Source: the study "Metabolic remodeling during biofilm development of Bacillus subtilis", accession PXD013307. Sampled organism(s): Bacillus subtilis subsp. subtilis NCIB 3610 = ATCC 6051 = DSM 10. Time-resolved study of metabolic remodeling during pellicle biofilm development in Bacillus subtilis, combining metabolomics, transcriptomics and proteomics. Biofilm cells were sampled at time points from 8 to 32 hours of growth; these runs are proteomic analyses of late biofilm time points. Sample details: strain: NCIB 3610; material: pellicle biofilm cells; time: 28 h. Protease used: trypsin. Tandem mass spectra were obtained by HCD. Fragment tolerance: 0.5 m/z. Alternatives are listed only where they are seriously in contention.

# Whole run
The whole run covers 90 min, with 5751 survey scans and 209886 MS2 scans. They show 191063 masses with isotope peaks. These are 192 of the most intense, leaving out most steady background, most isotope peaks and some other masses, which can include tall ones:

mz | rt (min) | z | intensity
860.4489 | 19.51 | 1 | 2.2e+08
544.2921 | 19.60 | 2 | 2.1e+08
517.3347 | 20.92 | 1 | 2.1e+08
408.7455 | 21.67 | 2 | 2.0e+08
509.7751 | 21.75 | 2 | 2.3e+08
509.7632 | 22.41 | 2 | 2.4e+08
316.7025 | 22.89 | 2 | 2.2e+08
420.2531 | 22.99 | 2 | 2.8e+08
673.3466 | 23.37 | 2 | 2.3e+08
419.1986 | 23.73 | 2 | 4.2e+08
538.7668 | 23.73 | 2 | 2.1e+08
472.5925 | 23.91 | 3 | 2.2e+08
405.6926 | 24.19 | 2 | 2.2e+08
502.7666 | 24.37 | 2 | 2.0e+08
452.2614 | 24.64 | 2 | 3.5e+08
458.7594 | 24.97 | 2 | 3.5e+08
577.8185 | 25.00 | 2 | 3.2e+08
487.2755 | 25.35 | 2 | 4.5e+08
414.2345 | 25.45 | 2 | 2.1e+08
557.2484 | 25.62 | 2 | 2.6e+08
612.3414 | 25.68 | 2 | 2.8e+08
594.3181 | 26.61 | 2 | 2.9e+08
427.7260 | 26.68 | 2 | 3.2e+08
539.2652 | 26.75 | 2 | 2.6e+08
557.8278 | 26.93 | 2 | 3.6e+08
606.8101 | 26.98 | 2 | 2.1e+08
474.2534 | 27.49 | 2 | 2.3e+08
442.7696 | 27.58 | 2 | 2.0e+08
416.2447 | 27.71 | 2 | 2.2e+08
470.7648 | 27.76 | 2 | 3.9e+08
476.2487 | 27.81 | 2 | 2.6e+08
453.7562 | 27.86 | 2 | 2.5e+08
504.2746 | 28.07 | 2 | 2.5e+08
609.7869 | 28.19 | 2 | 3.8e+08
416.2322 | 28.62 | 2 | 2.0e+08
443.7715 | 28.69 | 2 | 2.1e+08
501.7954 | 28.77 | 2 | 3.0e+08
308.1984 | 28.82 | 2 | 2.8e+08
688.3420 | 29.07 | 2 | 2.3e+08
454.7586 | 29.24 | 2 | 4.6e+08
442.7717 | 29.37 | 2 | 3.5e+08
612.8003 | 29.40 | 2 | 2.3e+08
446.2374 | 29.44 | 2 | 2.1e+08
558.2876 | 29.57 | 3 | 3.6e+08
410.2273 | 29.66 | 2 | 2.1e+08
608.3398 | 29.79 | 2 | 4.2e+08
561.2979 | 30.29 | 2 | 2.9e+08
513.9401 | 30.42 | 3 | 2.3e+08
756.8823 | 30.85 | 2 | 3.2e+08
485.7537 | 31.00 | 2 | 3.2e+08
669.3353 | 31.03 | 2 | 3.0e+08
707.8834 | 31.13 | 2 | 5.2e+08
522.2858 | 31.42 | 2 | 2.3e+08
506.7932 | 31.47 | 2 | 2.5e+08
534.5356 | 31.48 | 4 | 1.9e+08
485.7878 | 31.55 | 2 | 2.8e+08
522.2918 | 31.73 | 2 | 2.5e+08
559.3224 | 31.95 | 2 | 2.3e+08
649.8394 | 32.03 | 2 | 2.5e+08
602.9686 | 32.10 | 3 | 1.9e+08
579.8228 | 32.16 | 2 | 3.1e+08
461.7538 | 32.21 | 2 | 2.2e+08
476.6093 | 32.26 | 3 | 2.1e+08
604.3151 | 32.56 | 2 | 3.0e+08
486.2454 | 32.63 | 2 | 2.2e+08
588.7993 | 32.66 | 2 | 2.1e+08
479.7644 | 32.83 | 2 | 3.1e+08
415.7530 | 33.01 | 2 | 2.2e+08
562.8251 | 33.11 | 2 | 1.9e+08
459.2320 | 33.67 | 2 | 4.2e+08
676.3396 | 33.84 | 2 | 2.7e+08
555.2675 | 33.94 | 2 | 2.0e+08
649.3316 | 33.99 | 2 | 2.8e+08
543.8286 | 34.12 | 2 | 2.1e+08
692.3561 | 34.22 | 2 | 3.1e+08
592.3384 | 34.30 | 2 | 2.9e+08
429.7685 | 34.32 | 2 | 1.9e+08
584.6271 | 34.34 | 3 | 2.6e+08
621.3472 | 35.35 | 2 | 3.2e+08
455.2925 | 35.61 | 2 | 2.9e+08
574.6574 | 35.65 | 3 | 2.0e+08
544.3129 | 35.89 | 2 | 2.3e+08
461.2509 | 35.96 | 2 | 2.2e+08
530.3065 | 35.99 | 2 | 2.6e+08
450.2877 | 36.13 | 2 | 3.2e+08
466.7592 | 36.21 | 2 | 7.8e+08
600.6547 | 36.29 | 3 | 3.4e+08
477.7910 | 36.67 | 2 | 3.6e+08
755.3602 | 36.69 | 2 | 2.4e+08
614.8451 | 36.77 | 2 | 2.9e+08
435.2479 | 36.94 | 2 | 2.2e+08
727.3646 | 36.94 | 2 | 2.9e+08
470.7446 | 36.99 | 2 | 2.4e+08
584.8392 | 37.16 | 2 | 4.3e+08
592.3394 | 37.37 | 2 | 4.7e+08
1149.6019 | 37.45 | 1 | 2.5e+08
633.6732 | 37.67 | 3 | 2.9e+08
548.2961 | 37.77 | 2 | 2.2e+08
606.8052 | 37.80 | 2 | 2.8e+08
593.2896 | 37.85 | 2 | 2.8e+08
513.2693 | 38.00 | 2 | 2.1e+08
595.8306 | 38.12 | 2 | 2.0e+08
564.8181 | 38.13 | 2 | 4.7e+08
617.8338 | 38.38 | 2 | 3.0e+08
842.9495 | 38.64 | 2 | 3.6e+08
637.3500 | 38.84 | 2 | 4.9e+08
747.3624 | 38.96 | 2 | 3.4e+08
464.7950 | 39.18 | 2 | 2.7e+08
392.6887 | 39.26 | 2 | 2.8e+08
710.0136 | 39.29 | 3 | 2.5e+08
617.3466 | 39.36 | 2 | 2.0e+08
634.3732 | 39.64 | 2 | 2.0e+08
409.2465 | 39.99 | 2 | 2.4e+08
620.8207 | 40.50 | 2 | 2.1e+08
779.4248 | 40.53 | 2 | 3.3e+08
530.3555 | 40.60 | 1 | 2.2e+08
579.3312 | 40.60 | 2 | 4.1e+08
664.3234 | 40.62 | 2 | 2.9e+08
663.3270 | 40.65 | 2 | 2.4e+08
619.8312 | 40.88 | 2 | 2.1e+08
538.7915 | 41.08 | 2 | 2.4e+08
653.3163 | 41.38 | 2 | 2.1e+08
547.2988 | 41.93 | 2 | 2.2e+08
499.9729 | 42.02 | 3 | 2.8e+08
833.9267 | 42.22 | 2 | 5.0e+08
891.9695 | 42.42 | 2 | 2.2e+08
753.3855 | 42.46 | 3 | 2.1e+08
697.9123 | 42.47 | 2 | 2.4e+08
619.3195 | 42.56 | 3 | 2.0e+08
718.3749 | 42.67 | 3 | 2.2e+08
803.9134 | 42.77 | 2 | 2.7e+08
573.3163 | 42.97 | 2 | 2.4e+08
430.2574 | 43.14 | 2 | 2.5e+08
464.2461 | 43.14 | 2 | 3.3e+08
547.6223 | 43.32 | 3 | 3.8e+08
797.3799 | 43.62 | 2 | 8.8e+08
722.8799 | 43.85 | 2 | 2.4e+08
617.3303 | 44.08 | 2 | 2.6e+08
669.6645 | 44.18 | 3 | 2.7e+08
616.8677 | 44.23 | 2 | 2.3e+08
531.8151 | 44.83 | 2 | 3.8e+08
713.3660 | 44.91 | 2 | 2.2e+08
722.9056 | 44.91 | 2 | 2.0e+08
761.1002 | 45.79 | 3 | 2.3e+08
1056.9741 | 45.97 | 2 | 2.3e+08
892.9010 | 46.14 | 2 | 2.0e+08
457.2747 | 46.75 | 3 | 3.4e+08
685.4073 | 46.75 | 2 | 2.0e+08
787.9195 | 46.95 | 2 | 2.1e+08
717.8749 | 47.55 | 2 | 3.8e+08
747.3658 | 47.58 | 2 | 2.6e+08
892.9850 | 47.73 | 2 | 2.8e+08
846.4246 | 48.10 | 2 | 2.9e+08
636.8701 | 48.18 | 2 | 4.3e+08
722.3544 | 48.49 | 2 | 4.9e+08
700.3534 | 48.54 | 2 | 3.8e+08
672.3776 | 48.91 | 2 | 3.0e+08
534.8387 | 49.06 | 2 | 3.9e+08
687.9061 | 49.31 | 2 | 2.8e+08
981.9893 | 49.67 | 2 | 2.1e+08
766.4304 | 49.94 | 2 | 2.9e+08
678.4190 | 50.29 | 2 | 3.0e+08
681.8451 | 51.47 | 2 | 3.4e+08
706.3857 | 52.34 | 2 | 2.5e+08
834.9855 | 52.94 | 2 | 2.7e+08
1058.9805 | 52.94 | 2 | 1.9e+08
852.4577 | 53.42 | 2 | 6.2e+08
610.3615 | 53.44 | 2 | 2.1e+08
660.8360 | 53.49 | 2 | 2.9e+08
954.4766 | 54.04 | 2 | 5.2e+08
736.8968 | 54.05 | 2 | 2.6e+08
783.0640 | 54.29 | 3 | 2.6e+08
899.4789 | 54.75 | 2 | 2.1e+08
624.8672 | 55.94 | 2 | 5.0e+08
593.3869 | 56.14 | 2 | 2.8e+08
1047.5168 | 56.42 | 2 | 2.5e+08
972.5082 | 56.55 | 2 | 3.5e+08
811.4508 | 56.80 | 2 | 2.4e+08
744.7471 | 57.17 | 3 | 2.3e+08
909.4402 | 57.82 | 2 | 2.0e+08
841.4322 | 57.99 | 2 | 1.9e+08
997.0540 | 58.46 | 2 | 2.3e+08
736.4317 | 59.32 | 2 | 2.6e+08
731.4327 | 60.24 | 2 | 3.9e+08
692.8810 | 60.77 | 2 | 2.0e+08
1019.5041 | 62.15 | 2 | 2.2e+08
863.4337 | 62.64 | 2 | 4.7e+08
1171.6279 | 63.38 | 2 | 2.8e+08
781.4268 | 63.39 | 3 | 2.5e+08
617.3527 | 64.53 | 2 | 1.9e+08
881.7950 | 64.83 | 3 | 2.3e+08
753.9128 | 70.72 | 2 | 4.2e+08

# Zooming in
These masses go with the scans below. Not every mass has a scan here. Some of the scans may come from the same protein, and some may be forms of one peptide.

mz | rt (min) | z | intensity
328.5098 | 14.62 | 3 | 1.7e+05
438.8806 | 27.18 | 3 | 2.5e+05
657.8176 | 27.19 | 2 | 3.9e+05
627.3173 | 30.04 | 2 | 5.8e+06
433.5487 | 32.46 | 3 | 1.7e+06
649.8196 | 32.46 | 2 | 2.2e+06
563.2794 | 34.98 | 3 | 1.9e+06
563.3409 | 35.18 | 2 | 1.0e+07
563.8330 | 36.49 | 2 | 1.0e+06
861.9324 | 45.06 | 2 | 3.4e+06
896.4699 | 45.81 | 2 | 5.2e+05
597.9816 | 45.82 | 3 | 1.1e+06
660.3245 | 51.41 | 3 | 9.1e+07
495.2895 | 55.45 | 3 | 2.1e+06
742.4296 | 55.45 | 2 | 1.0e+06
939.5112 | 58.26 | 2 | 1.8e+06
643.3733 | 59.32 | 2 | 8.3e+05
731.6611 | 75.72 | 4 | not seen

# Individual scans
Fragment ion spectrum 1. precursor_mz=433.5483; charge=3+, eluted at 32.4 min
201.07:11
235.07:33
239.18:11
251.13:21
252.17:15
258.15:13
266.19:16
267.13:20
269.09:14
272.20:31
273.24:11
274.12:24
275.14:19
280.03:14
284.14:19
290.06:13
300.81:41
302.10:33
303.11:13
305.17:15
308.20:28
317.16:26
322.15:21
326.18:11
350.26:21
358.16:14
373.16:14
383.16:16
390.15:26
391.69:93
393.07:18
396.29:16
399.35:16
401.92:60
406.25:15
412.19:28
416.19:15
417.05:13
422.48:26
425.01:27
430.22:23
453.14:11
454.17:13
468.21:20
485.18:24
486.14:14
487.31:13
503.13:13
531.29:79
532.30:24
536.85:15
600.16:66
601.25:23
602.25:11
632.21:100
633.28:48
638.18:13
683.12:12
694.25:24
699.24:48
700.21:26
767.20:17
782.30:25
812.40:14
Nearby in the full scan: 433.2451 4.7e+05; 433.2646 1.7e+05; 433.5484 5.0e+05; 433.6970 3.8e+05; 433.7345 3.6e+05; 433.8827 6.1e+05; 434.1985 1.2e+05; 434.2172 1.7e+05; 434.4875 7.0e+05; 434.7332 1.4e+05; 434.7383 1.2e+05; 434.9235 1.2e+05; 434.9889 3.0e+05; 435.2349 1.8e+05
Suggested sequence: NADWIVGMHQK
Posterior probability: 0.99
Protein: Heptaprenylglyceryl phosphate synthase (pcrB, O34790)
Ion assignments:
201.07:11 <?>
235.07:33 <?>
239.18:11 <?>
251.13:21 <?>
252.17:15 <?>
258.15:13 <?>
266.19:16 <?>
267.13:20 <?>
269.09:14 <?>
272.20:31 <y4++>
273.24:11 <?>
274.12:24 <?>
275.14:19 <?>
280.03:14 <?>
284.14:19 <?>
290.06:13 <?>
300.81:41 <y5++ or b5++>
302.10:33 <?>
303.11:13 <?>
305.17:15 <?>
308.20:28 <?>
317.16:26 <?>
322.15:21 <?>
326.18:11 <?>
350.26:21 <y6++ or b6++>
358.16:14 <?>
373.16:14 <?>
383.16:16 <?>
390.15:26 <?>
391.69:93 <?>
393.07:18 <?>
396.29:16 <?>
399.35:16 <?>
401.92:60 <?>
406.25:15 <?>
412.19:28 <y3>
416.19:15 <?>
417.05:13 <?>
422.48:26 <?>
425.01:27 <?>
430.22:23 <?>
453.14:11 <?>
454.17:13 <?>
468.21:20 <?>
485.18:24 <?>
486.14:14 <?>
487.31:13 <?>
503.13:13 <?>
531.29:79 <?>
532.30:24 <?>
536.85:15 <?>
600.16:66 <y5 or b5>
601.25:23 <?>
602.25:11 <?>
632.21:100 <?>
633.28:48 <?>
638.18:13 <?>
683.12:12 <?>
694.25:24 <?>
699.24:48 <y6 or b6>
700.21:26 <?>
767.20:17 <?>
782.30:25 <?>
812.40:14 <y7>

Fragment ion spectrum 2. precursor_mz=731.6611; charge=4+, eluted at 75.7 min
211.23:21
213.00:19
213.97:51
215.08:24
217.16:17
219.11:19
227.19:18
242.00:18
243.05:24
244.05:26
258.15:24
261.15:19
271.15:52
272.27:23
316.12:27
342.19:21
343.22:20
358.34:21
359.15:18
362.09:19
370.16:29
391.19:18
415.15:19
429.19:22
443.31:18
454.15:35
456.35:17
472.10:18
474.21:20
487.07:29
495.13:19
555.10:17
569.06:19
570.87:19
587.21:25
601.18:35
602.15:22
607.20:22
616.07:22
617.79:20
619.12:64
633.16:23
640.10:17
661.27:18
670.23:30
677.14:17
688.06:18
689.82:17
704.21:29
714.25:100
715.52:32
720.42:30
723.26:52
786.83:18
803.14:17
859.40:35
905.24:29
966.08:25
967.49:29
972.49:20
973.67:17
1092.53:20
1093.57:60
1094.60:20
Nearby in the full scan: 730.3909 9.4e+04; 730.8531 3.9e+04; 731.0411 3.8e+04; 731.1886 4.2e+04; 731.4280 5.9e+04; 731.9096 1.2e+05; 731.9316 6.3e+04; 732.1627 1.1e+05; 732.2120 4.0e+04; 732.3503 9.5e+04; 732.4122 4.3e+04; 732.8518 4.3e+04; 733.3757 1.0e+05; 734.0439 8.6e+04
Suggested sequence: VSELLQLPIFYLEYSGVLGDIEAVKK
Posterior probability: 0.90
Protein: Heptaprenylglyceryl phosphate synthase (pcrB, O34790)
Ion assignments:
211.23:21 <?>
213.00:19 <?>
213.97:51 <?>
215.08:24 <?>
217.16:17 <?>
219.11:19 <?>
227.19:18 <?>
242.00:18 <?>
243.05:24 <?>
244.05:26 <?>
258.15:24 <y2-NH3>
261.15:19 <?>
271.15:52 <?>
272.27:23 <?>
316.12:27 <b3>
342.19:21 <?>
343.22:20 <?>
358.34:21 <?>
359.15:18 <?>
362.09:19 <?>
370.16:29 <?>
391.19:18 <?>
415.15:19 <?>
429.19:22 <b4>
443.31:18 <?>
454.15:35 <?>
456.35:17 <?>
472.10:18 <?>
474.21:20 <?>
487.07:29 <?>
495.13:19 <?>
555.10:17 <?>
569.06:19 <?>
570.87:19 <?>
587.21:25 <?>
601.18:35 <?>
602.15:22 <?>
607.20:22 <?>
616.07:22 <?>
617.79:20 <?>
619.12:64 <?>
633.16:23 <?>
640.10:17 <?>
661.27:18 <?>
670.23:30 <b6>
677.14:17 <?>
688.06:18 <?>
689.82:17 <y13++>
704.21:29 <?>
714.25:100 <?>
715.52:32 <?>
720.42:30 <?>
723.26:52 <?>
786.83:18 <?>
803.14:17 <?>
859.40:35 <y8>
905.24:29 <?>
966.08:25 <y17++>
967.49:29 <?>
972.49:20 <y9>
973.67:17 <?>
1092.53:20 <?>
1093.57:60 <?>
1094.60:20 <?>

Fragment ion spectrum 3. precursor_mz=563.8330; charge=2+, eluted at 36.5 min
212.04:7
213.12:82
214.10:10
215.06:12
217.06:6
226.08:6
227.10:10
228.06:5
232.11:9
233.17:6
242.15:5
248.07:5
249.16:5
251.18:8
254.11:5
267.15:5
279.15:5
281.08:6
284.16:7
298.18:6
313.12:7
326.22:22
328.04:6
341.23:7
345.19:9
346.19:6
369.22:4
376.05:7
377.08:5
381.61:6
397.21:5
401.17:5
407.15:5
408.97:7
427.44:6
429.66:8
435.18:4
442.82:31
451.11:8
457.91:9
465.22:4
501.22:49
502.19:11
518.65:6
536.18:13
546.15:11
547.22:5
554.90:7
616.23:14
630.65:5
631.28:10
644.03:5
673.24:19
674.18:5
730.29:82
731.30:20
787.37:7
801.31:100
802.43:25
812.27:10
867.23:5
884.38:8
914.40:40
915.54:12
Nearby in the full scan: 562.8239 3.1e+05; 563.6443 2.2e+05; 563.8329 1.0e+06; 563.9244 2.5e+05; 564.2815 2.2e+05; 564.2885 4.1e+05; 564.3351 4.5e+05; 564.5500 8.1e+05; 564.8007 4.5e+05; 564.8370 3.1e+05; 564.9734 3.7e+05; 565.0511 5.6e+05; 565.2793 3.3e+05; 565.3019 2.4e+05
Suggested sequence: VLIAGGN(deam)GVIGR
Posterior probability: 0.98
Protein: Uncharacterized protein YtbQ (ytbQ, P53560)
Ion assignments:
212.04:7 <?>
213.12:82 <b2>
214.10:10 <?>
215.06:12 <y2-NH3>
217.06:6 <?>
226.08:6 <?>
227.10:10 <?>
228.06:5 <?>
232.11:9 <y2>
233.17:6 <?>
242.15:5 <?>
248.07:5 <?>
249.16:5 <?>
251.18:8 <?>
254.11:5 <?>
267.15:5 <?>
279.15:5 <?>
281.08:6 <?>
284.16:7 <?>
298.18:6 <a3>
313.12:7 <?>
326.22:22 <b3>
328.04:6 <?>
341.23:7 <?>
345.19:9 <y3>
346.19:6 <?>
369.22:4 <a4>
376.05:7 <?>
377.08:5 <?>
381.61:6 <?>
397.21:5 <b4>
401.17:5 <y9++>
407.15:5 <?>
408.97:7 <?>
427.44:6 <?>
429.66:8 <?>
435.18:4 <?>
442.82:31 <?>
451.11:8 <?>
457.91:9 <y10++>
465.22:4 <?>
501.22:49 <y5>
502.19:11 <y5 isotope>
518.65:6 <?>
536.18:13 <?>
546.15:11 <?>
547.22:5 <?>
554.90:7 <?>
616.23:14 <y6>
630.65:5 <?>
631.28:10 <?>
644.03:5 <?>
673.24:19 <y7>
674.18:5 <y7 isotope>
730.29:82 <y8>
731.30:20 <y8 isotope>
787.37:7 <?>
801.31:100 <y9>
802.43:25 <y9 isotope>
812.27:10 <?>
867.23:5 <?>
884.38:8 <?>
914.40:40 <y10>
915.54:12 <y10 isotope>

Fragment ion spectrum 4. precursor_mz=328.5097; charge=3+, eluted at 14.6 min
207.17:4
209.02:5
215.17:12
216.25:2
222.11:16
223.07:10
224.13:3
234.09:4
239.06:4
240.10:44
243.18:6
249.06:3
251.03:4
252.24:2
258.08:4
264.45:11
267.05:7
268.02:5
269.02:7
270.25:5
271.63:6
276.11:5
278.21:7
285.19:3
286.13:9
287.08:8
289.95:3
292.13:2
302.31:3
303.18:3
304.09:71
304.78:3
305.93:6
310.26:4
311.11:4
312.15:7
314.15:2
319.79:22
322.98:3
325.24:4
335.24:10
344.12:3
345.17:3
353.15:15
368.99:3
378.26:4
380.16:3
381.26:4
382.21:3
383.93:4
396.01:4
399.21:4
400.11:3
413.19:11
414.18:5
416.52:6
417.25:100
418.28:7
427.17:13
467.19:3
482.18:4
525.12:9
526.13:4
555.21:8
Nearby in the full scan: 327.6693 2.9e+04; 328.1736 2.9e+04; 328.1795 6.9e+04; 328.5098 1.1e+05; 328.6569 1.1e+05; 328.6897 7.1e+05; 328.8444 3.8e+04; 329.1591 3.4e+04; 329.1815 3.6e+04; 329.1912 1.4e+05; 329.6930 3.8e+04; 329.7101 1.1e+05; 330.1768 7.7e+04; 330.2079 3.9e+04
Suggested sequence: unknown

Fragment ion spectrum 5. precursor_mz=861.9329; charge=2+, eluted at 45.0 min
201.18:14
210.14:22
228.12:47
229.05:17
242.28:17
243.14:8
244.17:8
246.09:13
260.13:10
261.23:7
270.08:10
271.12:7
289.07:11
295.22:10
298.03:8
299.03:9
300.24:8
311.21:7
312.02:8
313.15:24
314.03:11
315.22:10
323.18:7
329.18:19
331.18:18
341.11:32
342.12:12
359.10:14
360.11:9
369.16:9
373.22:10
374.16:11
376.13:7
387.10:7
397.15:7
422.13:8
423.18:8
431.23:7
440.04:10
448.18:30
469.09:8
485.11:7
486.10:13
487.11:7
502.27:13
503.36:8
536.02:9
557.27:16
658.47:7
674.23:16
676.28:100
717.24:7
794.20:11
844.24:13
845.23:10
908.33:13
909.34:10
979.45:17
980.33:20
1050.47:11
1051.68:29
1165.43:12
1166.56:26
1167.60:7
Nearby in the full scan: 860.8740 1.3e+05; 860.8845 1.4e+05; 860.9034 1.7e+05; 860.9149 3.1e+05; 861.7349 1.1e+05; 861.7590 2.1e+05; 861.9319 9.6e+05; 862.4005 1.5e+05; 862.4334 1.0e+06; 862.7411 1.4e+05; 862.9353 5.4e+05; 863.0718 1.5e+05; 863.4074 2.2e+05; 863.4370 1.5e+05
Suggested sequence: ASSIQADAANYEELLK
Posterior probability: 0.99
Protein: Uncharacterized protein YtbQ (ytbQ, P53560)
Ion assignments:
201.18:14 <?>
210.14:22 <?>
228.12:47 <b3-H2O>
229.05:17 <?>
242.28:17 <?>
243.14:8 <?>
244.17:8 <?>
246.09:13 <b3>
260.13:10 <y2>
261.23:7 <?>
270.08:10 <?>
271.12:7 <?>
289.07:11 <?>
295.22:10 <?>
298.03:8 <?>
299.03:9 <?>
300.24:8 <?>
311.21:7 <?>
312.02:8 <?>
313.15:24 <?>
314.03:11 <?>
315.22:10 <?>
323.18:7 <?>
329.18:19 <?>
331.18:18 <a4>
341.11:32 <b4-H2O>
342.12:12 <?>
359.10:14 <b4>
360.11:9 <?>
369.16:9 <?>
373.22:10 <y3>
374.16:11 <?>
376.13:7 <?>
387.10:7 <?>
397.15:7 <?>
422.13:8 <?>
423.18:8 <?>
431.23:7 <?>
440.04:10 <?>
448.18:30 <?>
469.09:8 <b5-H2O>
485.11:7 <?>
486.10:13 <?>
487.11:7 <?>
502.27:13 <y4>
503.36:8 <?>
536.02:9 <?>
557.27:16 <?>
658.47:7 <?>
674.23:16 <?>
676.28:100 <?>
717.24:7 <?>
794.20:11 <?>
844.24:13 <?>
845.23:10 <?>
908.33:13 <y7>
909.34:10 <?>
979.45:17 <y8>
980.33:20 <?>
1050.47:11 <y9>
1051.68:29 <?>
1165.43:12 <y10>
1166.56:26 <?>
1167.60:7 <?>

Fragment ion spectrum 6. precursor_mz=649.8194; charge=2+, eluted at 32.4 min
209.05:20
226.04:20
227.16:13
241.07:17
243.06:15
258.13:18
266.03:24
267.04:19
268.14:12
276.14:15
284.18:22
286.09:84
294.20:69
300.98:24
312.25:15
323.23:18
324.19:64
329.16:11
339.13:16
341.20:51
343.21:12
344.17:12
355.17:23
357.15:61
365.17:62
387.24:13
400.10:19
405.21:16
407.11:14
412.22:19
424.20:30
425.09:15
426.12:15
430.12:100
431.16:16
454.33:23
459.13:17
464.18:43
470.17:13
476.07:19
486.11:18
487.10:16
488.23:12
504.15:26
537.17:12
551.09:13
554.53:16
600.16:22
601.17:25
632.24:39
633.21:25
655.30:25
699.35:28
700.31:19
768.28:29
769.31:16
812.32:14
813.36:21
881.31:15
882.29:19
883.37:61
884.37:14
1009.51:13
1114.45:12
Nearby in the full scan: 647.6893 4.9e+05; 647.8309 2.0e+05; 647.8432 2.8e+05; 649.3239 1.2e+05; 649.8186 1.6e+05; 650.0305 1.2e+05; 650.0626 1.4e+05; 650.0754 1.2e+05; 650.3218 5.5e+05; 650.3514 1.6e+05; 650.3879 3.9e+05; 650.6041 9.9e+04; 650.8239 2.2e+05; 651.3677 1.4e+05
Suggested sequence: NADWIVGMHQK
Posterior probability: 0.90
Protein: Heptaprenylglyceryl phosphate synthase (pcrB, O34790)
Ion assignments:
209.05:20 <?>
226.04:20 <?>
227.16:13 <?>
241.07:17 <?>
243.06:15 <?>
258.13:18 <?>
266.03:24 <?>
267.04:19 <?>
268.14:12 <?>
276.14:15 <?>
284.18:22 <?>
286.09:84 <?>
294.20:69 <?>
300.98:24 <b3>
312.25:15 <?>
323.23:18 <?>
324.19:64 <?>
329.16:11 <?>
339.13:16 <?>
341.20:51 <?>
343.21:12 <?>
344.17:12 <?>
355.17:23 <?>
357.15:61 <?>
365.17:62 <?>
387.24:13 <?>
400.10:19 <?>
405.21:16 <?>
407.11:14 <?>
412.22:19 <y3>
424.20:30 <?>
425.09:15 <?>
426.12:15 <?>
430.12:100 <?>
431.16:16 <?>
454.33:23 <?>
459.13:17 <a4>
464.18:43 <?>
470.17:13 <?>
476.07:19 <?>
486.11:18 <?>
487.10:16 <b4>
488.23:12 <?>
504.15:26 <?>
537.17:12 <?>
551.09:13 <?>
554.53:16 <?>
600.16:22 <y5 or b5>
601.17:25 <?>
632.24:39 <?>
633.21:25 <?>
655.30:25 <?>
699.35:28 <y6>
700.31:19 <?>
768.28:29 <?>
769.31:16 <?>
812.32:14 <y7>
813.36:21 <?>
881.31:15 <?>
882.29:19 <?>
883.37:61 <?>
884.37:14 <?>
1009.51:13 <?>
1114.45:12 <?>

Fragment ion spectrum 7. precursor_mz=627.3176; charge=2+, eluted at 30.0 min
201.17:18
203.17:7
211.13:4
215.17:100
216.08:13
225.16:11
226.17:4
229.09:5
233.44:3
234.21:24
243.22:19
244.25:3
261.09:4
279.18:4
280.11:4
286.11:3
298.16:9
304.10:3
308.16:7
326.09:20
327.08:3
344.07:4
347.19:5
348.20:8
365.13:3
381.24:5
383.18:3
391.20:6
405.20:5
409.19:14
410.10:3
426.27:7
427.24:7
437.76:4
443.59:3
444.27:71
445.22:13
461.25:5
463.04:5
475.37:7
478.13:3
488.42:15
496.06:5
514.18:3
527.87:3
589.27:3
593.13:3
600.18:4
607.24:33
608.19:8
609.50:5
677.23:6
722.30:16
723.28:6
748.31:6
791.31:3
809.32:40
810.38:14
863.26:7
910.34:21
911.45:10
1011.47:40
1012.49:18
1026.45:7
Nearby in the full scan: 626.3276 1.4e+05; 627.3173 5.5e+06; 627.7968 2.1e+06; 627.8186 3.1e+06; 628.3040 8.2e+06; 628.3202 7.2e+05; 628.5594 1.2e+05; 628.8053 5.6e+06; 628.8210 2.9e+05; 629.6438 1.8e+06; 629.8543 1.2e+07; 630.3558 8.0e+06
Suggested sequence: EITTSDYPLSK
Posterior probability: 0.99
Protein: Uncharacterized protein YtbQ (ytbQ, P53560)
Ion assignments:
201.17:18 <?>
203.17:7 <?>
211.13:4 <?>
215.17:100 <a2>
216.08:13 <?>
225.16:11 <b2-H2O>
226.17:4 <?>
229.09:5 <?>
233.44:3 <?>
234.21:24 <y2>
243.22:19 <b2>
244.25:3 <?>
261.09:4 <?>
279.18:4 <?>
280.11:4 <?>
286.11:3 <?>
298.16:9 <?>
304.10:3 <?>
308.16:7 <?>
326.09:20 <b3-H2O>
327.08:3 <?>
344.07:4 <b3>
347.19:5 <y3>
348.20:8 <?>
365.13:3 <?>
381.24:5 <?>
383.18:3 <?>
391.20:6 <?>
405.20:5 <?>
409.19:14 <?>
410.10:3 <?>
426.27:7 <y4-H2O>
427.24:7 <?>
437.76:4 <?>
443.59:3 <?>
444.27:71 <y4>
445.22:13 <?>
461.25:5 <?>
463.04:5 <?>
475.37:7 <?>
478.13:3 <?>
488.42:15 <?>
496.06:5 <?>
514.18:3 <b5-H2O>
527.87:3 <?>
589.27:3 <y5-H2O>
593.13:3 <?>
600.18:4 <?>
607.24:33 <y5>
608.19:8 <y5 isotope>
609.50:5 <?>
677.23:6 <?>
722.30:16 <y6>
723.28:6 <y6 isotope>
748.31:6 <?>
791.31:3 <y7-H2O>
809.32:40 <y7>
810.38:14 <?>
863.26:7 <?>
910.34:21 <y8>
911.45:10 <y8 isotope>
1011.47:40 <y9>
1012.49:18 <y9 isotope>
1026.45:7 <?>

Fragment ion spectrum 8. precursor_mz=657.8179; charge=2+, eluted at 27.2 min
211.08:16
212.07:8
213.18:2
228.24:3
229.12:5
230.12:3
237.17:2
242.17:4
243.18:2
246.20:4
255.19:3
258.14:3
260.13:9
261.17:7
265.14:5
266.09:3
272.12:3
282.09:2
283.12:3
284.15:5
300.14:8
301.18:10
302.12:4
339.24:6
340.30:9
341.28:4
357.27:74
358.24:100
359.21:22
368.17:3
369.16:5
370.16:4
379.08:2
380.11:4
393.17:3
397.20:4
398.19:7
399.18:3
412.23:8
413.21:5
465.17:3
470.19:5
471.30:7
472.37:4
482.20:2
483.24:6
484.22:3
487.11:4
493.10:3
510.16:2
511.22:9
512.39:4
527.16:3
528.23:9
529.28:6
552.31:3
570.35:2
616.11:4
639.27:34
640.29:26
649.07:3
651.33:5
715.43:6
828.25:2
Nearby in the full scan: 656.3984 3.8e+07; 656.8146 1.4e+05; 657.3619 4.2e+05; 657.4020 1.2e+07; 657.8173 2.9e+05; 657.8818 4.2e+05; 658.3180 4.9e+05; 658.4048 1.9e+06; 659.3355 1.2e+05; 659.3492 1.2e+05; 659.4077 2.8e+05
Against scan 6, this peptide measures about 16.00 Da heavier. Shared peaks include that scan's b3, b4 and y3. Shifted by that mass: that scan's y6 to 715.43.
Suggested sequence: NADWIVGM(ox)HQK
Posterior probability: 0.90
Protein: Heptaprenylglyceryl phosphate synthase (pcrB, O34790)
Ion assignments:
211.08:16 <?>
212.07:8 <?>
213.18:2 <?>
228.24:3 <?>
229.12:5 <?>
230.12:3 <?>
237.17:2 <?>
242.17:4 <?>
243.18:2 <?>
246.20:4 <?>
255.19:3 <?>
258.14:3 <?>
260.13:9 <?>
261.17:7 <?>
265.14:5 <?>
266.09:3 <?>
272.12:3 <?>
282.09:2 <?>
283.12:3 <b3-H2O>
284.15:5 <b3-NH3>
300.14:8 <?>
301.18:10 <b3>
302.12:4 <?>
339.24:6 <?>
340.30:9 <?>
341.28:4 <?>
357.27:74 <?>
358.24:100 <y6++>
359.21:22 <?>
368.17:3 <?>
369.16:5 <?>
370.16:4 <?>
379.08:2 <?>
380.11:4 <?>
393.17:3 <?>
397.20:4 <?>
398.19:7 <?>
399.18:3 <?>
412.23:8 <y3>
413.21:5 <?>
465.17:3 <?>
470.19:5 <b4-NH3>
471.30:7 <?>
472.37:4 <?>
482.20:2 <?>
483.24:6 <?>
484.22:3 <?>
487.11:4 <b4>
493.10:3 <?>
510.16:2 <?>
511.22:9 <?>
512.39:4 <?>
527.16:3 <?>
528.23:9 <?>
529.28:6 <?>
552.31:3 <?>
570.35:2 <?>
616.11:4 <?>
639.27:34 <?>
640.29:26 <?>
649.07:3 <?>
651.33:5 <?>
715.43:6 <y6>
828.25:2 <?>

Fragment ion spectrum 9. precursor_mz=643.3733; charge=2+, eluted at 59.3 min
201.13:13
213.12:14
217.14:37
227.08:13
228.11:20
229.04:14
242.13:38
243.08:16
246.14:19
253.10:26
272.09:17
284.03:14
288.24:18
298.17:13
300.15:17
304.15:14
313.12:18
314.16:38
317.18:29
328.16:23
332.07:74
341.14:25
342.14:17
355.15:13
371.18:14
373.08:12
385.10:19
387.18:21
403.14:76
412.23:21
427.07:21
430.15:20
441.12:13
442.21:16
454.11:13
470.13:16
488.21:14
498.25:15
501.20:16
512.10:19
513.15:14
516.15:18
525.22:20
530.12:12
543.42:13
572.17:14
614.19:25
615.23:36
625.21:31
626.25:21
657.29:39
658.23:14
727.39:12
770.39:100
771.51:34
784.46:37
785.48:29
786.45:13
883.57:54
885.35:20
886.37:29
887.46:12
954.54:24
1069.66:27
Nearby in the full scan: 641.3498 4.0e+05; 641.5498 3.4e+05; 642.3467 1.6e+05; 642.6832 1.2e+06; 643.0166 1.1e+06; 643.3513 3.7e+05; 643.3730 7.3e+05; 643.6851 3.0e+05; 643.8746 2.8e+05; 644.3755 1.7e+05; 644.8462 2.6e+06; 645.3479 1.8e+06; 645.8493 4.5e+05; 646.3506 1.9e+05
Suggested sequence: DTDAILNLLAVK
Posterior probability: 0.99
Protein: Uncharacterized protein YtbQ (ytbQ, P53560)
Ion assignments:
201.13:13 <?>
213.12:14 <?>
217.14:37 <b2>
227.08:13 <?>
228.11:20 <y2-H2O>
229.04:14 <?>
242.13:38 <?>
243.08:16 <?>
246.14:19 <y2>
253.10:26 <?>
272.09:17 <?>
284.03:14 <?>
288.24:18 <?>
298.17:13 <?>
300.15:17 <y3-NH3>
304.15:14 <a3>
313.12:18 <?>
314.16:38 <b3-H2O>
317.18:29 <y3>
328.16:23 <?>
332.07:74 <b3>
341.14:25 <?>
342.14:17 <?>
355.15:13 <?>
371.18:14 <?>
373.08:12 <?>
385.10:19 <b4-H2O>
387.18:21 <?>
403.14:76 <b4>
412.23:21 <y4-H2O>
427.07:21 <?>
430.15:20 <y4>
441.12:13 <?>
442.21:16 <?>
454.11:13 <?>
470.13:16 <?>
488.21:14 <a5>
498.25:15 <b5-H2O>
501.20:16 <?>
512.10:19 <?>
513.15:14 <?>
516.15:18 <b5>
525.22:20 <?>
530.12:12 <?>
543.42:13 <y5>
572.17:14 <?>
614.19:25 <?>
615.23:36 <?>
625.21:31 <?>
626.25:21 <?>
657.29:39 <y6>
658.23:14 <y6 isotope>
727.39:12 <?>
770.39:100 <y7>
771.51:34 <y7 isotope>
784.46:37 <?>
785.48:29 <?>
786.45:13 <?>
883.57:54 <y8>
885.35:20 <?>
886.37:29 <?>
887.46:12 <?>
954.54:24 <y9>
1069.66:27 <y10>

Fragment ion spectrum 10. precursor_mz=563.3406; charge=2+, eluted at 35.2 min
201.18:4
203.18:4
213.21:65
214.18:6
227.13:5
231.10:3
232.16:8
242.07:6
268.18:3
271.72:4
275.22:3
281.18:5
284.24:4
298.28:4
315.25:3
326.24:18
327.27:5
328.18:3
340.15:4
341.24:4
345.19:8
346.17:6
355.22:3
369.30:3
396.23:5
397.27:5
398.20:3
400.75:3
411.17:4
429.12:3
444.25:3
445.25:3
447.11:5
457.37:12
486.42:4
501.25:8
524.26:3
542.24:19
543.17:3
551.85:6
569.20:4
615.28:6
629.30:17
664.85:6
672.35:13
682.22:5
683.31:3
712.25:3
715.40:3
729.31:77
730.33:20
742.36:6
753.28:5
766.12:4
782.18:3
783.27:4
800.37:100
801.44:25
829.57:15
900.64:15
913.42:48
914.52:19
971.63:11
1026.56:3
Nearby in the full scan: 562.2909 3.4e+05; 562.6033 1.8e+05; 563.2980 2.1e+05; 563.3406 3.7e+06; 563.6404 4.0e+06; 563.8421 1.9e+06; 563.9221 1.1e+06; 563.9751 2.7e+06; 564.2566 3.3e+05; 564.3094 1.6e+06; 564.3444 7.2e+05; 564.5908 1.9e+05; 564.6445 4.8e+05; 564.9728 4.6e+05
Compared with scan 3, the neutral mass is about 0.98 Da lighter. The peaks in common include that scan's b2, b3, b4, y2, y3 and y5.
Suggested sequence: VLIAGGNGVIGR
Posterior probability: 0.99
Protein: Uncharacterized protein YtbQ (ytbQ, P53560)
Ion assignments:
201.18:4 <?>
203.18:4 <?>
213.21:65 <b2>
214.18:6 <?>
227.13:5 <?>
231.10:3 <?>
232.16:8 <y2>
242.07:6 <?>
268.18:3 <?>
271.72:4 <?>
275.22:3 <?>
281.18:5 <?>
284.24:4 <?>
298.28:4 <a3>
315.25:3 <?>
326.24:18 <b3>
327.27:5 <?>
328.18:3 <?>
340.15:4 <?>
341.24:4 <?>
345.19:8 <y3>
346.17:6 <?>
355.22:3 <?>
369.30:3 <a4>
396.23:5 <?>
397.27:5 <b4>
398.20:3 <?>
400.75:3 <?>
411.17:4 <?>
429.12:3 <?>
444.25:3 <y4>
445.25:3 <?>
447.11:5 <?>
457.37:12 <y10++>
486.42:4 <?>
501.25:8 <y5>
524.26:3 <?>
542.24:19 <?>
543.17:3 <?>
551.85:6 <?>
569.20:4 <?>
615.28:6 <y6>
629.30:17 <?>
664.85:6 <?>
672.35:13 <y7>
682.22:5 <?>
683.31:3 <?>
712.25:3 <?>
715.40:3 <?>
729.31:77 <y8>
730.33:20 <y8 isotope>
742.36:6 <?>
753.28:5 <?>
766.12:4 <?>
782.18:3 <?>
783.27:4 <?>
800.37:100 <y9>
801.44:25 <y9 isotope>
829.57:15 <?>
900.64:15 <?>
913.42:48 <y10>
914.52:19 <y10 isotope>
971.63:11 <?>
1026.56:3 <y11>

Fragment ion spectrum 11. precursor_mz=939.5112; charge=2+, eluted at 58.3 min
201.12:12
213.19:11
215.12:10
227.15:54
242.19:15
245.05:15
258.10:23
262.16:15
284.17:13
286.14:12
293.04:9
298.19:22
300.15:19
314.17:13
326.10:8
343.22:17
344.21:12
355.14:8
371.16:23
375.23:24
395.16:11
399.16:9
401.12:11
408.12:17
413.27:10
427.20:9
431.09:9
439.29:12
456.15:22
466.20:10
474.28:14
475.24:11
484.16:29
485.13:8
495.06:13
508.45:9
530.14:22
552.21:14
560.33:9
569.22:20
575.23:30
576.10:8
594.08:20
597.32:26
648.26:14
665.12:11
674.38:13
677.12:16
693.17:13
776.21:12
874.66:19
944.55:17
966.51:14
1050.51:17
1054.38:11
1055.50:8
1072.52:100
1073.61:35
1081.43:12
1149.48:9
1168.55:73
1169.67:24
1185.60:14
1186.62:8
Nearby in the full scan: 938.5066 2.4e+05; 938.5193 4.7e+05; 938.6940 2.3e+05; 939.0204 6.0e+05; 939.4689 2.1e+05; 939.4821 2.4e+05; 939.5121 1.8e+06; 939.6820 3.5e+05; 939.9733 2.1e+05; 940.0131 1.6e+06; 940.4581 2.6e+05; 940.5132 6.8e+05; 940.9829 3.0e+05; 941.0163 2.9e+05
Suggested sequence: LLAEGLISDYEVTVLDK
Posterior probability: 0.99
Protein: Uncharacterized protein YtbQ (ytbQ, P53560)
Ion assignments:
201.12:12 <?>
213.19:11 <?>
215.12:10 <?>
227.15:54 <b2>
242.19:15 <?>
245.05:15 <y2-NH3>
258.10:23 <?>
262.16:15 <y2>
284.17:13 <?>
286.14:12 <?>
293.04:9 <?>
298.19:22 <b3>
300.15:19 <?>
314.17:13 <?>
326.10:8 <?>
343.22:17 <?>
344.21:12 <?>
355.14:8 <?>
371.16:23 <?>
375.23:24 <y3>
395.16:11 <?>
399.16:9 <a4>
401.12:11 <?>
408.12:17 <?>
413.27:10 <?>
427.20:9 <b4>
431.09:9 <?>
439.29:12 <?>
456.15:22 <?>
466.20:10 <b5-H2O>
474.28:14 <y4>
475.24:11 <?>
484.16:29 <b5>
485.13:8 <b5 isotope>
495.06:13 <?>
508.45:9 <?>
530.14:22 <?>
552.21:14 <?>
560.33:9 <?>
569.22:20 <?>
575.23:30 <y5>
576.10:8 <y5 isotope>
594.08:20 <?>
597.32:26 <b6>
648.26:14 <?>
665.12:11 <?>
674.38:13 <y6>
677.12:16 <?>
693.17:13 <?>
776.21:12 <?>
874.66:19 <?>
944.55:17 <?>
966.51:14 <y8>
1050.51:17 <?>
1054.38:11 <?>
1055.50:8 <?>
1072.52:100 <?>
1073.61:35 <?>
1081.43:12 <y9>
1149.48:9 <?>
1168.55:73 <y10>
1169.67:24 <y10 isotope>
1185.60:14 <?>
1186.62:8 <?>

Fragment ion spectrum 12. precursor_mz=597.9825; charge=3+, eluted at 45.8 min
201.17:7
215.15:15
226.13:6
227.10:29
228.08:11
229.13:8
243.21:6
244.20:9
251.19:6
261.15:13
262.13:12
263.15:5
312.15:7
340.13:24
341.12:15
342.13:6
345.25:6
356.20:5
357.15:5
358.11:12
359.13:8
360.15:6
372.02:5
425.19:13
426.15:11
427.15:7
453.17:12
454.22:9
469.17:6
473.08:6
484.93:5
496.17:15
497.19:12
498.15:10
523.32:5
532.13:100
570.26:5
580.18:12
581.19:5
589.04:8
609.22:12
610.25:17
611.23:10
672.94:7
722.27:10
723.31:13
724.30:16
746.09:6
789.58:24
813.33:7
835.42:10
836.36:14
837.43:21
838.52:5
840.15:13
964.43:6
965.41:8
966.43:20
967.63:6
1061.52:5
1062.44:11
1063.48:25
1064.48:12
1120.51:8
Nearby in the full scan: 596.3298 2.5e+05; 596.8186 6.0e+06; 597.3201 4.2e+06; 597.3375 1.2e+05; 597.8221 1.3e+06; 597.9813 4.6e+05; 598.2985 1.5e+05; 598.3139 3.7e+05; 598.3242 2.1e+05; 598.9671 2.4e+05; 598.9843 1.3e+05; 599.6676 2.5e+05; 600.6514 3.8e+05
Suggested sequence: LTSEQIGHLFYLENK
Posterior probability: 0.95
Protein: Uncharacterized protein YtbQ (ytbQ, P53560)
Ion assignments:
201.17:7 <?>
215.15:15 <b2>
226.13:6 <?>
227.10:29 <?>
228.08:11 <?>
229.13:8 <?>
243.21:6 <?>
244.20:9 <y2-NH3>
251.19:6 <?>
261.15:13 <y2>
262.13:12 <?>
263.15:5 <?>
312.15:7 <?>
340.13:24 <?>
341.12:15 <?>
342.13:6 <?>
345.25:6 <?>
356.20:5 <b7-H2O++>
357.15:5 <?>
358.11:12 <?>
359.13:8 <?>
360.15:6 <?>
372.02:5 <?>
425.19:13 <?>
426.15:11 <?>
427.15:7 <?>
453.17:12 <?>
454.22:9 <?>
469.17:6 <?>
473.08:6 <?>
484.93:5 <?>
496.17:15 <?>
497.19:12 <?>
498.15:10 <?>
523.32:5 <y8-H2O++>
532.13:100 <y8++>
570.26:5 <?>
580.18:12 <?>
581.19:5 <?>
589.04:8 <?>
609.22:12 <?>
610.25:17 <?>
611.23:10 <?>
672.94:7 <?>
722.27:10 <?>
723.31:13 <?>
724.30:16 <?>
746.09:6 <y12++>
789.58:24 <y13++>
813.33:7 <y6>
835.42:10 <?>
836.36:14 <?>
837.43:21 <?>
838.52:5 <?>
840.15:13 <y14++>
964.43:6 <?>
965.41:8 <?>
966.43:20 <?>
967.63:6 <?>
1061.52:5 <?>
1062.44:11 <?>
1063.48:25 <y8>
1064.48:12 <y8 isotope>
1120.51:8 <y9>

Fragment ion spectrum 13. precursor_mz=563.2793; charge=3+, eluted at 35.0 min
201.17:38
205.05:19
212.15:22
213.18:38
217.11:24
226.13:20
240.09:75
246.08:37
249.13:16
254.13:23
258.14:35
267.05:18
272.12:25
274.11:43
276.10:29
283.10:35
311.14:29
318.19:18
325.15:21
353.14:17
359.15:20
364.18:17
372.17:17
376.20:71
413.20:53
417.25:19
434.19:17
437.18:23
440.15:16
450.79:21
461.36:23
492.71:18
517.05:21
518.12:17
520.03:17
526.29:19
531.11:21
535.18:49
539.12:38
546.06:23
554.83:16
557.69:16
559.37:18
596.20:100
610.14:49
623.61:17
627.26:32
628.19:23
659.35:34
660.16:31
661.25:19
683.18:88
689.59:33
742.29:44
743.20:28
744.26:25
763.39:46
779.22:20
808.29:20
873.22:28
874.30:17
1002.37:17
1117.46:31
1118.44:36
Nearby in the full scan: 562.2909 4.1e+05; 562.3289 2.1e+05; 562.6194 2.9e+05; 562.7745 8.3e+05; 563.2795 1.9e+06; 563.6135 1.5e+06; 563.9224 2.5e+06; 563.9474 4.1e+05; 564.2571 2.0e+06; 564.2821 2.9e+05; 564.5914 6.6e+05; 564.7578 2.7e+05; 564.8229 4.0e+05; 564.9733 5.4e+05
Suggested sequence: IGTVVTDEMDTLHEK
Posterior probability: 0.99
Protein: Uncharacterized protein YtbQ (ytbQ, P53560)
Ion assignments:
201.17:38 <?>
205.05:19 <?>
212.15:22 <?>
213.18:38 <?>
217.11:24 <?>
226.13:20 <?>
240.09:75 <?>
246.08:37 <?>
249.13:16 <?>
254.13:23 <b3-H2O>
258.14:35 <?>
267.05:18 <?>
272.12:25 <b3>
274.11:43 <?>
276.10:29 <y2>
283.10:35 <?>
311.14:29 <?>
318.19:18 <?>
325.15:21 <?>
353.14:17 <b4-H2O>
359.15:20 <?>
364.18:17 <?>
372.17:17 <?>
376.20:71 <?>
413.20:53 <y3>
417.25:19 <?>
434.19:17 <?>
437.18:23 <y7++>
440.15:16 <y11+++>
450.79:21 <?>
461.36:23 <?>
492.71:18 <y8-H2O++>
517.05:21 <?>
518.12:17 <?>
520.03:17 <?>
526.29:19 <y4>
531.11:21 <b10++>
535.18:49 <?>
539.12:38 <?>
546.06:23 <?>
554.83:16 <?>
557.69:16 <?>
559.37:18 <y9++>
596.20:100 <?>
610.14:49 <y10++>
623.61:17 <?>
627.26:32 <y5>
628.19:23 <?>
659.35:34 <y11++>
660.16:31 <?>
661.25:19 <?>
683.18:88 <?>
689.59:33 <?>
742.29:44 <y6>
743.20:28 <?>
744.26:25 <?>
763.39:46 <?>
779.22:20 <?>
808.29:20 <?>
873.22:28 <y7>
874.30:17 <y7 isotope>
1002.37:17 <y8>
1117.46:31 <y9>
1118.44:36 <?>

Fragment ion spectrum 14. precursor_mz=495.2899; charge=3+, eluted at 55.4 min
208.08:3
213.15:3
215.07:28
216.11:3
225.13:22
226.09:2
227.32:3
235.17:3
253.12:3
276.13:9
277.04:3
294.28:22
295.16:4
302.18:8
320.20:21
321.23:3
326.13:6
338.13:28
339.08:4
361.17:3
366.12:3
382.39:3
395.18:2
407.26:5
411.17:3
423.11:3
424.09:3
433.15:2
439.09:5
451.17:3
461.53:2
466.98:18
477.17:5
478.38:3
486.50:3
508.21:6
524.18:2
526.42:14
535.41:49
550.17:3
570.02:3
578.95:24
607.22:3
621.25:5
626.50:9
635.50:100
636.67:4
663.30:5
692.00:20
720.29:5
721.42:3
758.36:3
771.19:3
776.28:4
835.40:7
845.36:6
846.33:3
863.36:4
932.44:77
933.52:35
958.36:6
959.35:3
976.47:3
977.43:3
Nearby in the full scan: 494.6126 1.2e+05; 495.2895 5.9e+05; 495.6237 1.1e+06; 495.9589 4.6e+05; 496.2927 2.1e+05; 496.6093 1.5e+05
Suggested sequence: TLLSHPDLLSIFK
Posterior probability: 0.99
Protein: Uncharacterized protein YtbQ (ytbQ, P53560)
Ion assignments:
208.08:3 <?>
213.15:3 <?>
215.07:28 <b2>
216.11:3 <?>
225.13:22 <?>
226.09:2 <?>
227.32:3 <?>
235.17:3 <?>
253.12:3 <?>
276.13:9 <y2-H2O>
277.04:3 <?>
294.28:22 <y2>
295.16:4 <?>
302.18:8 <?>
320.20:21 <?>
321.23:3 <?>
326.13:6 <?>
338.13:28 <?>
339.08:4 <?>
361.17:3 <?>
366.12:3 <?>
382.39:3 <?>
395.18:2 <?>
407.26:5 <y3>
411.17:3 <?>
423.11:3 <?>
424.09:3 <?>
433.15:2 <?>
439.09:5 <?>
451.17:3 <?>
461.53:2 <?>
466.98:18 <y8++>
477.17:5 <y4-NH3>
478.38:3 <?>
486.50:3 <?>
508.21:6 <?>
524.18:2 <?>
526.42:14 <y9-H2O++>
535.41:49 <y9++>
550.17:3 <?>
570.02:3 <?>
578.95:24 <y10++>
607.22:3 <y5>
621.25:5 <?>
626.50:9 <y11-H2O++>
635.50:100 <y11++>
636.67:4 <?>
663.30:5 <?>
692.00:20 <y12++>
720.29:5 <y6>
721.42:3 <y6 isotope>
758.36:3 <?>
771.19:3 <?>
776.28:4 <?>
835.40:7 <y7>
845.36:6 <?>
846.33:3 <?>
863.36:4 <?>
932.44:77 <y8>
933.52:35 <y8 isotope>
958.36:6 <?>
959.35:3 <?>
976.47:3 <?>
977.43:3 <?>

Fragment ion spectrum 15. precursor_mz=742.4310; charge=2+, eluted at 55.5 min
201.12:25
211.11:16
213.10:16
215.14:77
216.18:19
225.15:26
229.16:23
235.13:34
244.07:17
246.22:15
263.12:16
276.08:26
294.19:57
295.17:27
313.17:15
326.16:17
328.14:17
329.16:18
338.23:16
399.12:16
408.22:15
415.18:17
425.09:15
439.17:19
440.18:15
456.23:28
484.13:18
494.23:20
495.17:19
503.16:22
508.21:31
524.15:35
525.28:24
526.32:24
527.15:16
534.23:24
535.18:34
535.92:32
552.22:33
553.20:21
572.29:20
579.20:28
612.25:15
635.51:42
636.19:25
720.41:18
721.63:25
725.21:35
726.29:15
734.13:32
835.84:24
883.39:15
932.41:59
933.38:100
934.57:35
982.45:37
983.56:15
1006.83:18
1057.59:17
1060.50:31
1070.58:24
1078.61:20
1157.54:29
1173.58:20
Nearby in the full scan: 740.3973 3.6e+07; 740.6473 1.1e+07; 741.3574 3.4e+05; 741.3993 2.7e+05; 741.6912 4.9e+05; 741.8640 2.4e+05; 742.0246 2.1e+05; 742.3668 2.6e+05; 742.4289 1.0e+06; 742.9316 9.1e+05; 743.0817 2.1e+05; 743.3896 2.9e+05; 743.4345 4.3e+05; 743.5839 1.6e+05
Same neutral mass as scan 14, in a different charge state and at about the same time. The peaks in common include scan 14's b2, y2, y6, y8, y9++ and y11++.
Suggested sequence: TLLSHPDLLSIFK
Posterior probability: 0.99
Protein: Uncharacterized protein YtbQ (ytbQ, P53560)
Ion assignments:
201.12:25 <?>
211.11:16 <?>
213.10:16 <?>
215.14:77 <b2>
216.18:19 <?>
225.15:26 <?>
229.16:23 <?>
235.13:34 <?>
244.07:17 <?>
246.22:15 <?>
263.12:16 <?>
276.08:26 <y2-H2O>
294.19:57 <y2>
295.17:27 <?>
313.17:15 <?>
326.16:17 <?>
328.14:17 <b3>
329.16:18 <?>
338.23:16 <?>
399.12:16 <?>
408.22:15 <?>
415.18:17 <b4>
425.09:15 <?>
439.17:19 <?>
440.18:15 <?>
456.23:28 <?>
484.13:18 <?>
494.23:20 <y4>
495.17:19 <?>
503.16:22 <?>
508.21:31 <?>
524.15:35 <?>
525.28:24 <?>
526.32:24 <?>
527.15:16 <?>
534.23:24 <b5-H2O>
535.18:34 <y9++>
535.92:32 <?>
552.22:33 <b5>
553.20:21 <?>
572.29:20 <?>
579.20:28 <?>
612.25:15 <?>
635.51:42 <y11++>
636.19:25 <?>
720.41:18 <y6>
721.63:25 <?>
725.21:35 <?>
726.29:15 <?>
734.13:32 <?>
835.84:24 <?>
883.39:15 <?>
932.41:59 <y8>
933.38:100 <?>
934.57:35 <?>
982.45:37 <?>
983.56:15 <?>
1006.83:18 <?>
1057.59:17 <?>
1060.50:31 <?>
1070.58:24 <?>
1078.61:20 <?>
1157.54:29 <?>
1173.58:20 <?>

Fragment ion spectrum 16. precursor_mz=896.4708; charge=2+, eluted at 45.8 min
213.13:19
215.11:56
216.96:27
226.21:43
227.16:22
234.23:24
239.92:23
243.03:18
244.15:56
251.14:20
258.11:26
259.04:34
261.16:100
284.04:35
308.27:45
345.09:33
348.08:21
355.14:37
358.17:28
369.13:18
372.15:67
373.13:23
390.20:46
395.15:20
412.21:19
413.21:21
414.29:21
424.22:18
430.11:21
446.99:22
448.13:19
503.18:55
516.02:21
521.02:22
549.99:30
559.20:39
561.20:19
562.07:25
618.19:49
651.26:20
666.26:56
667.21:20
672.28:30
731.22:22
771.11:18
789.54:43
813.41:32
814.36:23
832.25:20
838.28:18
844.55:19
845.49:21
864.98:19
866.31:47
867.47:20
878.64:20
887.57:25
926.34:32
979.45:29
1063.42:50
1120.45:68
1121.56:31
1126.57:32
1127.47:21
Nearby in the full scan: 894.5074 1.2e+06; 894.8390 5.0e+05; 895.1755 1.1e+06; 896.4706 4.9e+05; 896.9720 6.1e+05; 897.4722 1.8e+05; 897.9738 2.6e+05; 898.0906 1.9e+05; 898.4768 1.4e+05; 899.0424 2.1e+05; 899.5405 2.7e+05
Same neutral mass as scan 12, in a different charge state and at about the same time. The peaks in common include that scan's b2, y2, y6, y8, y9 and y13++.
Suggested sequence: LTSEQIGHLFYLENK
Posterior probability: 0.99
Protein: Uncharacterized protein YtbQ (ytbQ, P53560)
Ion assignments:
213.13:19 <?>
215.11:56 <b2>
216.96:27 <?>
226.21:43 <?>
227.16:22 <?>
234.23:24 <?>
239.92:23 <?>
243.03:18 <y2-H2O>
244.15:56 <?>
251.14:20 <?>
258.11:26 <?>
259.04:34 <?>
261.16:100 <y2>
284.04:35 <b3-H2O>
308.27:45 <?>
345.09:33 <?>
348.08:21 <?>
355.14:37 <?>
358.17:28 <?>
369.13:18 <?>
372.15:67 <?>
373.13:23 <?>
390.20:46 <y3>
395.15:20 <?>
412.21:19 <?>
413.21:21 <b4-H2O>
414.29:21 <?>
424.22:18 <?>
430.11:21 <?>
446.99:22 <?>
448.13:19 <?>
503.18:55 <y4>
516.02:21 <?>
521.02:22 <?>
549.99:30 <?>
559.20:39 <b5>
561.20:19 <?>
562.07:25 <?>
618.19:49 <?>
651.26:20 <?>
666.26:56 <y5>
667.21:20 <y5 isotope>
672.28:30 <b6>
731.22:22 <?>
771.11:18 <?>
789.54:43 <y13++>
813.41:32 <y6>
814.36:23 <?>
832.25:20 <?>
838.28:18 <?>
844.55:19 <?>
845.49:21 <?>
864.98:19 <?>
866.31:47 <b8>
867.47:20 <b8 isotope>
878.64:20 <?>
887.57:25 <p-H2O++>
926.34:32 <y7>
979.45:29 <b9>
1063.42:50 <y8>
1120.45:68 <y9>
1121.56:31 <y9 isotope>
1126.57:32 <b10>
1127.47:21 <b10 isotope>

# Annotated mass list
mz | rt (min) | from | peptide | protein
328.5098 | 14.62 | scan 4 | unknown | -
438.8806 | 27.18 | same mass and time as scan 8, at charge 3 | NADWIVGM(ox)HQK | pcrB
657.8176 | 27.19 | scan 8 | NADWIVGM(ox)HQK | pcrB
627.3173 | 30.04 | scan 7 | EITTSDYPLSK | ytbQ
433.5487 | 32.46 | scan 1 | NADWIVGMHQK | pcrB
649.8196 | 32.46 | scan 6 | NADWIVGMHQK | pcrB
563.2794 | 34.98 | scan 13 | IGTVVTDEMDTLHEK | ytbQ
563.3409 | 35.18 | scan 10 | VLIAGGNGVIGR | ytbQ
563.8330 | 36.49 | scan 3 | VLIAGGN(deam)GVIGR | ytbQ
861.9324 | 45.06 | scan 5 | ASSIQADAANYEELLK | ytbQ
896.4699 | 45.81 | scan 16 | LTSEQIGHLFYLENK | ytbQ
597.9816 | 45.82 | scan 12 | LTSEQIGHLFYLENK | ytbQ
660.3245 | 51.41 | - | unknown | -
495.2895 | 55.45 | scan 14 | TLLSHPDLLSIFK | ytbQ
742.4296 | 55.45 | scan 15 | TLLSHPDLLSIFK | ytbQ
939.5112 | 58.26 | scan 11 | LLAEGLISDYEVTVLDK | ytbQ
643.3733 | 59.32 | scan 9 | DTDAILNLLAVK | ytbQ
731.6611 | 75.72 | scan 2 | VSELLQLPIFYLEYSGVLGDIEAVKK | pcrB

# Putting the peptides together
- Scans 1, 2, 6 and 8: 2 peptides of Heptaprenylglyceryl phosphate synthase (pcrB, O34790). These scans cover residues 89-99 and 148-173 of its 228 residues.
- Scans 3, 5, 7, 9, 10, 11, 12, 13, 14, 15 and 16: 8 peptides of Uncharacterized protein YtbQ (ytbQ, P53560). These scans cover residues 4-32, 39-54, 59-70, 130-140, 148-162, 170-184 and 190-202 of its 253 residues.